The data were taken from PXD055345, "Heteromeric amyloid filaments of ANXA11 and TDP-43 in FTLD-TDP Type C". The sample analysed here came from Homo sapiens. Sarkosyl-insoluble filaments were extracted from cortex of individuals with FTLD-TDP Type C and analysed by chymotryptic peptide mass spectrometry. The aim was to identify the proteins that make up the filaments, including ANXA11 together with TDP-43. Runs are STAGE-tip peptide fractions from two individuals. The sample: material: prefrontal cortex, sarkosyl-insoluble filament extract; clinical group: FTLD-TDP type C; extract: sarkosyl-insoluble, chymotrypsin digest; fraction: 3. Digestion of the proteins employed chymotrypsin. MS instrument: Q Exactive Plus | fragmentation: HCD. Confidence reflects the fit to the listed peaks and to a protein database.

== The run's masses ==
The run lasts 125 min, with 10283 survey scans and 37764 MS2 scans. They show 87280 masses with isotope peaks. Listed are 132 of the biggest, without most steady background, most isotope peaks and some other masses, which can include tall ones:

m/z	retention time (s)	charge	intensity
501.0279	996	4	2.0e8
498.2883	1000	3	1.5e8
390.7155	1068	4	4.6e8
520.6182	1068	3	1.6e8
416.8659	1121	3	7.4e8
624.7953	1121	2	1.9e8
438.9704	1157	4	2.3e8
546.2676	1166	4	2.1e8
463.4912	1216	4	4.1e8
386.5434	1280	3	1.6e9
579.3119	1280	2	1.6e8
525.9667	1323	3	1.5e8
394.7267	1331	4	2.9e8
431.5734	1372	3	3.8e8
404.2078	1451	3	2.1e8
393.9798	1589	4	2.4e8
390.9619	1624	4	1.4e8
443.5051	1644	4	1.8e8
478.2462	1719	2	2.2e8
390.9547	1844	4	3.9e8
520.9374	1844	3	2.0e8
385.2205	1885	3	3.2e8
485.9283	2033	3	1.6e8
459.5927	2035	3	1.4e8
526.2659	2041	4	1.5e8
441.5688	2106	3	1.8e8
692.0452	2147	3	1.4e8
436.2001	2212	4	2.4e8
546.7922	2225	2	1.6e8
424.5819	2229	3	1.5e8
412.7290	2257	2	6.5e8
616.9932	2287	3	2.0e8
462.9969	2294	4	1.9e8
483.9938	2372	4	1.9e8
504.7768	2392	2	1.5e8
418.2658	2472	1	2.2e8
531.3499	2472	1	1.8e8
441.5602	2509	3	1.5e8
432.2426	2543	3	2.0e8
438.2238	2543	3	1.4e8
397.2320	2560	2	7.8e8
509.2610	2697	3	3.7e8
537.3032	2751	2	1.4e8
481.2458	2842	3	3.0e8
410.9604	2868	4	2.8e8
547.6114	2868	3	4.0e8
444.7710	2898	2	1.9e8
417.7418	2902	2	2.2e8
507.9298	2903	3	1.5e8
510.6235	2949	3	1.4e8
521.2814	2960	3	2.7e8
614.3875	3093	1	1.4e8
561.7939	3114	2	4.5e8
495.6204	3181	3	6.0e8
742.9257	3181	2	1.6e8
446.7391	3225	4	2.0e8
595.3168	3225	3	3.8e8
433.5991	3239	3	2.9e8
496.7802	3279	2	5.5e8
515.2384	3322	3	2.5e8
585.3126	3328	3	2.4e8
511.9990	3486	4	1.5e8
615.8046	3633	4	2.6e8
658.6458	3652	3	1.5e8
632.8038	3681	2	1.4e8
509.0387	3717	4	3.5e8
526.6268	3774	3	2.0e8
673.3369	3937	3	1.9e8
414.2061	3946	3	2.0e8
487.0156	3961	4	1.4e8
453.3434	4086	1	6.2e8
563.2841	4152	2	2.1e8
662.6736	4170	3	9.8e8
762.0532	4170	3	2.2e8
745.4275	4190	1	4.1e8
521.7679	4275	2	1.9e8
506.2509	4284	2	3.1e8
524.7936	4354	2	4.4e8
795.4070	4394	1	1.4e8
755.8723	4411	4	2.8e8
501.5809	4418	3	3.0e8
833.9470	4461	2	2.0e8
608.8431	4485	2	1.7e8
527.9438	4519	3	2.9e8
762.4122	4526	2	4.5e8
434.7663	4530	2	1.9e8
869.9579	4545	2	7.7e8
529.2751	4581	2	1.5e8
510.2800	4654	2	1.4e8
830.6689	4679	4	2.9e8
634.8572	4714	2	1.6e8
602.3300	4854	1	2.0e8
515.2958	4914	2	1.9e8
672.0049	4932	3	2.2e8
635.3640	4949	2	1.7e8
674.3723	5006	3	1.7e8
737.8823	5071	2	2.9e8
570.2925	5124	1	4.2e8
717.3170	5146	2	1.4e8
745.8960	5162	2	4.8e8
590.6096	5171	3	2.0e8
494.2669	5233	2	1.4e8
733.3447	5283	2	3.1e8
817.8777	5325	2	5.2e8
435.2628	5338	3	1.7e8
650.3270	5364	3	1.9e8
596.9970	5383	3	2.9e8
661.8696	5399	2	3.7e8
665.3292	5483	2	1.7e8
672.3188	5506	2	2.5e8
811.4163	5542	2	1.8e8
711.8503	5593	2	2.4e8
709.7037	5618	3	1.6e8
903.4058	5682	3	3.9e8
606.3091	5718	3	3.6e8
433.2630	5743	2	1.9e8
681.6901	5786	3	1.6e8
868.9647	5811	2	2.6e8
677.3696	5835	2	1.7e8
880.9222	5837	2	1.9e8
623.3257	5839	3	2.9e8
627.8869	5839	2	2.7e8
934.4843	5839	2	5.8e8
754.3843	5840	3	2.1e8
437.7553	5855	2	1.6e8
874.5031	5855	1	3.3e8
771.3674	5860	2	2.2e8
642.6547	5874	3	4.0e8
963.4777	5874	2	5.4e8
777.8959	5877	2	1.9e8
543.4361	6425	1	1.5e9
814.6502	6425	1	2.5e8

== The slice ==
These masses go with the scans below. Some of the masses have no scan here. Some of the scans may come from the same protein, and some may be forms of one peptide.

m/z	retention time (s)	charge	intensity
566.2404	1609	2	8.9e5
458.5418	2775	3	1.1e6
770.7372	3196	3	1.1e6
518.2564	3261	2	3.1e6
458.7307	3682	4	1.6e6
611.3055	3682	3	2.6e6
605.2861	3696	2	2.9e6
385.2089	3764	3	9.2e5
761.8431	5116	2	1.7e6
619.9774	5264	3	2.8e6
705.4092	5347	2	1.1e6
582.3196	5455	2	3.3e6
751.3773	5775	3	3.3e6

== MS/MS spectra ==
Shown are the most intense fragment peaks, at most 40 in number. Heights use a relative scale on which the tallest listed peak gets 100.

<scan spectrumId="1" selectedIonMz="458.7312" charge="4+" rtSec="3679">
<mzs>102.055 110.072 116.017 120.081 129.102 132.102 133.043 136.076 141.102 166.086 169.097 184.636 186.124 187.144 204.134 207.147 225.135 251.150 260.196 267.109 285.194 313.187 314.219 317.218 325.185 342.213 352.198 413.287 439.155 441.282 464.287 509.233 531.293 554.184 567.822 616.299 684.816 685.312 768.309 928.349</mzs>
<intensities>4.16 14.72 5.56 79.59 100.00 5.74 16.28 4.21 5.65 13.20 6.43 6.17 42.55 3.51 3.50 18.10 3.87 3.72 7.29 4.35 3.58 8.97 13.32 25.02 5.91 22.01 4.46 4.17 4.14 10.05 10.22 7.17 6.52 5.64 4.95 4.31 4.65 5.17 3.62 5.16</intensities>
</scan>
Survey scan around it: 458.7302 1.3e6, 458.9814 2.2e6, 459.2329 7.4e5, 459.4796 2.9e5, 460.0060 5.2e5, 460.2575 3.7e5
Identified fragments: {"imm. E": 102.055, "imm. H": 110.072, "imm. F": 120.081, "y1": 132.102, "imm. C(cam)": 133.043, "b2-NH3": 169.097, "b2": 186.124, "b3-H2O": 225.135, "internal LH": 251.150, "y2": 260.196, "internal HE": 267.109, "internal KGV": 285.194, "a4": 314.219, "y3": 317.218, "b4-NH3": 325.185, "b4": 342.213, "internal TLH": 352.198, "a5": 413.287, "internal HEGD": 439.155, "b5": 441.282, "y4": 464.287, "y9++": 509.233, "y11++": 616.299, "b13++": 684.816, "b13++ iso1": 685.312}
Suggested sequence: GKGVVC(+57.02)TLHEGDDFGKL (near certain)
From: Rap guanine nucleotide exchange factor 4 (RAPGEF4, Q8WZA2)

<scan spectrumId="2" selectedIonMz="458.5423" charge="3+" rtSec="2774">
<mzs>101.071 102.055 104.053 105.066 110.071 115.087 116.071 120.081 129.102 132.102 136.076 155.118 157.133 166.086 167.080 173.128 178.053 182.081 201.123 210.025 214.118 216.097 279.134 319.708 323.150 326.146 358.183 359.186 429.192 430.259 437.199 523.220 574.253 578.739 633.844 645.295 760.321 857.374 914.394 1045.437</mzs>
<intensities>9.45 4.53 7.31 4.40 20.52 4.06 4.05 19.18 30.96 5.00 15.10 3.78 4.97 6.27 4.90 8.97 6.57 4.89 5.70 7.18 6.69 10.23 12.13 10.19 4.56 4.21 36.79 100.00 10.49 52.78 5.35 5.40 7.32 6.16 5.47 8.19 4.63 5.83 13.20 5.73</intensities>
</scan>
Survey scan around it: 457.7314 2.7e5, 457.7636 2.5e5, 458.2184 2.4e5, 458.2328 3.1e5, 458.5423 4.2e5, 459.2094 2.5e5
Identified fragments: {"imm. Q": 101.071, "imm. M": 104.053, "imm. H": 110.071, "a2": 173.128, "b2": 201.123, "y5++": 323.150, "y7++": 429.192, "y3": 437.199, "y9++": 523.220, "y4": 574.253, "y10-NH3++": 578.739, "y5": 645.295, "y6": 760.321, "y7": 857.374, "y8": 914.394, "y9": 1045.437}
Suggested sequence: LSQMGPDAHMRM (near certain)
From: Rap guanine nucleotide exchange factor 4 (RAPGEF4, Q8WZA2)

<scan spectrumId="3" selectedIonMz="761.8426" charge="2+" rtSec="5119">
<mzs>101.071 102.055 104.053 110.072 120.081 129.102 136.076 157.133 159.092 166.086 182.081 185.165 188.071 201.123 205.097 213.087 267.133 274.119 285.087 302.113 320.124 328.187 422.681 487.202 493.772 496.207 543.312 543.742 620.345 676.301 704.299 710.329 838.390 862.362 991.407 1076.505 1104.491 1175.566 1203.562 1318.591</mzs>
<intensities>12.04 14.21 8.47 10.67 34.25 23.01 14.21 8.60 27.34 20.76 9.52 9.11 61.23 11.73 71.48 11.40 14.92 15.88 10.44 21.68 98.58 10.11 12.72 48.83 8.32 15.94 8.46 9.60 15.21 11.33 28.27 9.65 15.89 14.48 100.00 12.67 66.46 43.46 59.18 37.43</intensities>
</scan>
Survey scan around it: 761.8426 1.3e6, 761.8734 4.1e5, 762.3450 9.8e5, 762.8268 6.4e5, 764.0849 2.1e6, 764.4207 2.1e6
Identified fragments: {"imm. Q": 101.071, "imm. E": 102.055, "imm. W": 159.092, "y1": 205.097, "y2-H2O": 302.113, "y2": 320.124, "internal LVD": 328.187, "b7-H2O++": 422.681, "b8-H2O++": 487.202, "b8++": 496.207, "b9-H2O++": 543.742, "a5": 676.301, "b5": 704.299, "b7": 862.362, "b8": 991.407, "b9": 1104.491, "a10": 1175.566, "b10": 1203.562, "b11": 1318.591}
Suggested sequence: RQC(+57.02)C(+57.02)VGTELVDW (near certain)
From: Rap guanine nucleotide exchange factor 4 (RAPGEF4, Q8WZA2)

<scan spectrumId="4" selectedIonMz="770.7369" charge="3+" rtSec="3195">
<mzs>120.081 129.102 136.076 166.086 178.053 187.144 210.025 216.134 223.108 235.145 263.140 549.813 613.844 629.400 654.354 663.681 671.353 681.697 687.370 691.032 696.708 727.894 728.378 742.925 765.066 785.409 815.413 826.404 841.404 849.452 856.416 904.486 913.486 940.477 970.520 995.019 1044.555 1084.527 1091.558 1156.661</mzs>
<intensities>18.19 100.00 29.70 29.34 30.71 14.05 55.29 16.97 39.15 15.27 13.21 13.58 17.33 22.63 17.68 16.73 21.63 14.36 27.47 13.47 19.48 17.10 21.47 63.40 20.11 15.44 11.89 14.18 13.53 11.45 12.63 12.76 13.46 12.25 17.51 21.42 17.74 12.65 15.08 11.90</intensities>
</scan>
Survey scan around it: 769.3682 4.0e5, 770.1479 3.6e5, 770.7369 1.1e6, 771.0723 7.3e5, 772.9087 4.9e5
Identified fragments: {"imm. F": 120.081, "imm. Y": 136.076, "y1": 166.086, "b2": 216.134, "y2": 223.108, "internal YV-CO": 235.145, "internal YV": 263.140, "b10++": 549.813, "b11++": 613.844, "b6": 629.400, "b12++": 671.353, "b13++": 727.894, "parent-NH3+++": 765.066, "b14++": 785.409, "y14++": 841.404, "b15++": 849.452, "y7": 856.416, "b16-H2O++": 904.486, "b16++": 913.486, "b9": 970.520, "b17++": 995.019, "b18++": 1044.555, "y9": 1084.527, "y19++": 1091.558}
Suggested sequence: KSKLATPEDKQDIDKQYVGF (near certain)
From: Septin-5 (SEPTIN5, Q99719)

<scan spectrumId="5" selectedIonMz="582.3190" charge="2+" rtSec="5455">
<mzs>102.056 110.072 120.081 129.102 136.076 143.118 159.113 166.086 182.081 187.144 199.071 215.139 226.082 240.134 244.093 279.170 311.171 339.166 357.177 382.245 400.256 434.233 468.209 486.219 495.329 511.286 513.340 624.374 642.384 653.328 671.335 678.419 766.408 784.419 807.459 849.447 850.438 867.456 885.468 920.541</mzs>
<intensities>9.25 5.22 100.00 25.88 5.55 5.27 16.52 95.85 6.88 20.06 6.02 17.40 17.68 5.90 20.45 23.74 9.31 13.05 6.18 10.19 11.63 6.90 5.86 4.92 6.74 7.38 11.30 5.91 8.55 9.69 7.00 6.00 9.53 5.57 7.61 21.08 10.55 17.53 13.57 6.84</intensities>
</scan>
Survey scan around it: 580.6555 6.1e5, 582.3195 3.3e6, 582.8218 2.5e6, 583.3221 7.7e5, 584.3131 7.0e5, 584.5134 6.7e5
Identified fragments: {"a1": 102.056, "imm. F": 120.081, "y1": 166.086, "internal IT-CO": 187.144, "internal IT": 215.139, "b2-H2O": 226.082, "b2": 244.093, "y2": 279.170, "b3-H2O": 339.166, "b3": 357.177, "internal KGIT": 400.256, "b8-H2O++": 434.233, "b4-H2O": 468.209, "b4": 486.219, "b6-H2O": 653.328, "b6": 671.335, "y6": 678.419, "b7-H2O": 766.408, "b7": 784.419, "y7": 807.459, "b8-H2O": 867.456, "b8": 885.468, "y8": 920.541}
Suggested sequence: ENLEKGITLF (near certain)
From: Rap guanine nucleotide exchange factor 4 (RAPGEF4, Q8WZA2)

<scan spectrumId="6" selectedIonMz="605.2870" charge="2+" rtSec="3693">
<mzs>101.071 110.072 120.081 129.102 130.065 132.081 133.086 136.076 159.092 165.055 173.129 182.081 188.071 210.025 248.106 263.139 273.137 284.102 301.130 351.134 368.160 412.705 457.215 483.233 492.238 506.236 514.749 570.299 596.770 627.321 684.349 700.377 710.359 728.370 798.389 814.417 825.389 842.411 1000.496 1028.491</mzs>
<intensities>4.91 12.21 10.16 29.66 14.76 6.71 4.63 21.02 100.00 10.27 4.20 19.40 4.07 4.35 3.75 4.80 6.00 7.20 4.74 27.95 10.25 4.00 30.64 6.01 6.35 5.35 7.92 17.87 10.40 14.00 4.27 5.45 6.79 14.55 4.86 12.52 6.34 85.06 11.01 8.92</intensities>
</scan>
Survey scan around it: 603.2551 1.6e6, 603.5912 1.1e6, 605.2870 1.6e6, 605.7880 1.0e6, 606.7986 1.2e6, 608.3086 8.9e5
Identified fragments: {"imm. Q": 101.071, "imm. Y": 136.076, "imm. W": 159.092, "y1": 182.081, "internal NW-CO": 273.137, "internal NW": 301.130, "y2": 368.160, "b8-H2O++": 412.705, "b4": 457.215, "b9-NH3++": 506.236, "b9++": 514.749, "b5": 570.299, "parent-NH3++": 596.770, "b6": 627.321, "a7": 700.377, "b7-H2O": 710.359, "b7": 728.370, "a8": 814.417, "b8-NH3": 825.389, "b8": 842.411, "a9": 1000.496, "b9": 1028.491}
Suggested sequence: RQGDIGTNWY (near certain)
From: Rap guanine nucleotide exchange factor 4 (RAPGEF4, Q8WZA2)

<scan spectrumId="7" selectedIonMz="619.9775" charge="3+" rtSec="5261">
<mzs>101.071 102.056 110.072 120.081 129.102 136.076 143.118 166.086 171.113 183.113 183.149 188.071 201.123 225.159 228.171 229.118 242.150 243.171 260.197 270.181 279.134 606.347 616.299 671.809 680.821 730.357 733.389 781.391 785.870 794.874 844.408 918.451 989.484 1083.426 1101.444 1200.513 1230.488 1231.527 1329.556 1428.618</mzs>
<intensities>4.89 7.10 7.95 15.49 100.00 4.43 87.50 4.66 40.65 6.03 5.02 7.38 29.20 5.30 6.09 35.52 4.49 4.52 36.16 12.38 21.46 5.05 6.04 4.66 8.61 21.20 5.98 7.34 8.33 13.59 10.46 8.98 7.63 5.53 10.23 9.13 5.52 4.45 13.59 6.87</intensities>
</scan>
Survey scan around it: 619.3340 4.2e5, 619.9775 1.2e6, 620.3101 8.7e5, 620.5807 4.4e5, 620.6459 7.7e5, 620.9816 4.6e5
Identified fragments: {"imm. Q": 101.071, "imm. E": 102.056, "imm. H": 110.072, "imm. F": 120.081, "a2": 143.118, "b2": 171.113, "internal VE-CO": 201.123, "internal VK": 228.171, "internal VE": 229.118, "y2-NH3": 243.171, "y2": 260.197, "b3": 270.181, "y10++": 616.299, "y11-H2O++": 671.809, "y11++": 680.821, "y12++": 730.357, "y6": 781.391, "y13-H2O++": 785.870, "y13++": 794.874, "y14++": 844.408, "y7": 918.451, "y8": 989.484}
Suggested sequence: GIVEVENQAHC(+57.02)DFVKL (near certain)
From: Septin-5 (SEPTIN5, Q99719)

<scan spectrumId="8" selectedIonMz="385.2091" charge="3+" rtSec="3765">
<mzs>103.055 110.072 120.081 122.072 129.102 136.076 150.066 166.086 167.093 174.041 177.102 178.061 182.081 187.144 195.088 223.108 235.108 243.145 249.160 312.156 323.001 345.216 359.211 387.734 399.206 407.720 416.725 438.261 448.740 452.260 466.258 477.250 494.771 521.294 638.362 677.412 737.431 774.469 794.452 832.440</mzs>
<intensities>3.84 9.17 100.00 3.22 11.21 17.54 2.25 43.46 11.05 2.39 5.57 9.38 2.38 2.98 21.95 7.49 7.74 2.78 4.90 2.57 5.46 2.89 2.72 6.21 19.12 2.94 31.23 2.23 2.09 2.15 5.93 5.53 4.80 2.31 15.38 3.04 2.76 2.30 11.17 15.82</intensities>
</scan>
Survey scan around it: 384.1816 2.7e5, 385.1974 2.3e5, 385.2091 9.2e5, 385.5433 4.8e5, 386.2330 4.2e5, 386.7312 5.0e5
Identified fragments: {"imm. H": 110.072, "imm. F": 120.081, "y1": 166.086, "a2": 167.093, "b2": 195.088, "y2": 223.108, "internal PVD": 312.156, "b7++": 359.211, "b8-H2O++": 407.720, "b8++": 416.725, "b9++": 466.258, "b10++": 494.771, "b5": 521.294, "b8": 832.440}
Suggested sequence: GHGLRPVDVGF (near certain)
From: Septin-5 (SEPTIN5, Q99719)

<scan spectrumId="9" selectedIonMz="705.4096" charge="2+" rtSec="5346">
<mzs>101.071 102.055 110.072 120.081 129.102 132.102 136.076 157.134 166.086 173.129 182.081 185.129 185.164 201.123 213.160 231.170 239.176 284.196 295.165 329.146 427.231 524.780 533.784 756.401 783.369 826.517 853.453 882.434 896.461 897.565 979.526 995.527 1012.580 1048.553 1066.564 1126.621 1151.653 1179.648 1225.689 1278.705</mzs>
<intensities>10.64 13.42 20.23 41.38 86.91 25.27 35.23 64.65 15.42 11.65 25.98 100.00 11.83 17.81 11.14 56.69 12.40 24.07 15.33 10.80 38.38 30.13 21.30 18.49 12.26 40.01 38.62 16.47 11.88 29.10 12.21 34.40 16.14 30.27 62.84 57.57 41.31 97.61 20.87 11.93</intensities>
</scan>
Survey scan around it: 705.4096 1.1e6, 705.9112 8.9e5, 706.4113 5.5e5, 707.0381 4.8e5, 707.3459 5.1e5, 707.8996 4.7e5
Identified fragments: {"y1": 132.102, "a2": 157.134, "internal SI-CO": 173.129, "b2": 185.129, "internal SI": 201.123, "y2-H2O": 213.160, "y2": 231.170, "b3": 284.196, "internal VND": 329.146, "b11-H2O++": 524.780, "b11++": 533.784, "y8": 826.517, "b10": 979.526, "y10": 1012.580, "b11-H2O": 1048.553, "b11": 1066.564, "y11": 1126.621, "a12": 1151.653, "b12": 1179.648, "y12": 1225.689}
Suggested sequence: ALVNDAPRAASIVL (near certain)
From: Rap guanine nucleotide exchange factor 4 (RAPGEF4, Q8WZA2)

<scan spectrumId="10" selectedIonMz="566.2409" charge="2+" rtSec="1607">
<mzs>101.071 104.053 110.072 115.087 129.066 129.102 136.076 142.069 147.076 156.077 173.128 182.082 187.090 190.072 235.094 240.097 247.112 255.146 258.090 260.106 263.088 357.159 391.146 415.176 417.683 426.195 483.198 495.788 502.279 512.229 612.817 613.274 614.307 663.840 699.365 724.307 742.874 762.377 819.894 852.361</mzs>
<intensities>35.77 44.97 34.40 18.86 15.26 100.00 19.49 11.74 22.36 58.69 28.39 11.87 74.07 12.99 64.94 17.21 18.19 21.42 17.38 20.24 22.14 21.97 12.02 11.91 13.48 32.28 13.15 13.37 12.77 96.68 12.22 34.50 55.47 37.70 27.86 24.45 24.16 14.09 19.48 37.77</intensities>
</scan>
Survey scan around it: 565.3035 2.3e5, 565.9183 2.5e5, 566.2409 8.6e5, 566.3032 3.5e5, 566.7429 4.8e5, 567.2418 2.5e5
Identified fragments: {"imm. Q": 101.071, "imm. M": 104.053, "imm. H": 110.072, "y1": 156.077, "a2": 235.094, "y2": 255.146, "internal PC(+57.02)": 258.090, "internal MQ": 260.106, "b2": 263.088, "internal PC(+57.02)V": 357.159, "b3": 391.146, "y3": 415.176, "y7-H2O++": 426.195, "y4": 512.229, "y5": 613.274, "y6-NH3": 724.307, "y7-NH3": 852.361}
Suggested sequence: MMQQTPC(+57.02)VH (near certain)
From: Rap guanine nucleotide exchange factor 4 (RAPGEF4, Q8WZA2)

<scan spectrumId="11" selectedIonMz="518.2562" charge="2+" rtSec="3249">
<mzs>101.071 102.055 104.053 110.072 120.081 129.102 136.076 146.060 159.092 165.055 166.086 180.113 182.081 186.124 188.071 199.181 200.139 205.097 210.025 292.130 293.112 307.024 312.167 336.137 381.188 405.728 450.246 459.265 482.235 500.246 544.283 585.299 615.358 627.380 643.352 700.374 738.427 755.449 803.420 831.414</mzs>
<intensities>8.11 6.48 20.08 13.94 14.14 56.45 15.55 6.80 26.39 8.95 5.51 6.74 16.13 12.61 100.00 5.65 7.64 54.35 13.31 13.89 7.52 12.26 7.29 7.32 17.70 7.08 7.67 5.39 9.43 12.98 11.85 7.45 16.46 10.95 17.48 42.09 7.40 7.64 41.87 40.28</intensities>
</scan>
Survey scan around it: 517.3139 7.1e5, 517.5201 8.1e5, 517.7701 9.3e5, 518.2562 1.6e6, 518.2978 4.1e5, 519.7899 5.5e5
Identified fragments: {"imm. Q": 101.071, "imm. M": 104.053, "imm. W": 159.092, "y1": 205.097, "y2": 336.137, "b5": 544.283, "a6": 615.358, "b6": 643.352, "b7": 700.374, "a8": 803.420, "b8": 831.414}
Suggested sequence: SRTQAVGMW (near certain)
From: Rap guanine nucleotide exchange factor 4 (RAPGEF4, Q8WZA2)

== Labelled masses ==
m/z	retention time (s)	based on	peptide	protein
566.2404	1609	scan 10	MMQQTPC(+57.02)VH	RAPGEF4
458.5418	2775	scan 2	LSQMGPDAHMRM	RAPGEF4
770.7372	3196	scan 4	KSKLATPEDKQDIDKQYVGF	SEPTIN5
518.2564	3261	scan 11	SRTQAVGMW	RAPGEF4
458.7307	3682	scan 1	GKGVVC(+57.02)TLHEGDDFGKL	RAPGEF4
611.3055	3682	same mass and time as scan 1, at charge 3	GKGVVC(+57.02)TLHEGDDFGKL	RAPGEF4
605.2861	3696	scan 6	RQGDIGTNWY	RAPGEF4
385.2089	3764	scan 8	GHGLRPVDVGF	SEPTIN5
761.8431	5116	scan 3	RQC(+57.02)C(+57.02)VGTELVDW	RAPGEF4
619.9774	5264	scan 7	GIVEVENQAHC(+57.02)DFVKL	SEPTIN5
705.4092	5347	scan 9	ALVNDAPRAASIVL	RAPGEF4
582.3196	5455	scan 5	ENLEKGITLF	RAPGEF4
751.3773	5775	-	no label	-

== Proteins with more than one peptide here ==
- Scans 1, 2, 3, 5, 6, 9, 10 and 11: 8 peptides of Rap guanine nucleotide exchange factor 4 (RAPGEF4, Q8WZA2). These scans cover residues 62-81, 233-262, 319-330 and 408-438 of its 1011 residues.
- Scans 4, 7 and 8: 3 peptides of Septin-5 (SEPTIN5, Q99719). These scans cover residues 8-27, 164-174 and 268-283 of its 369 residues.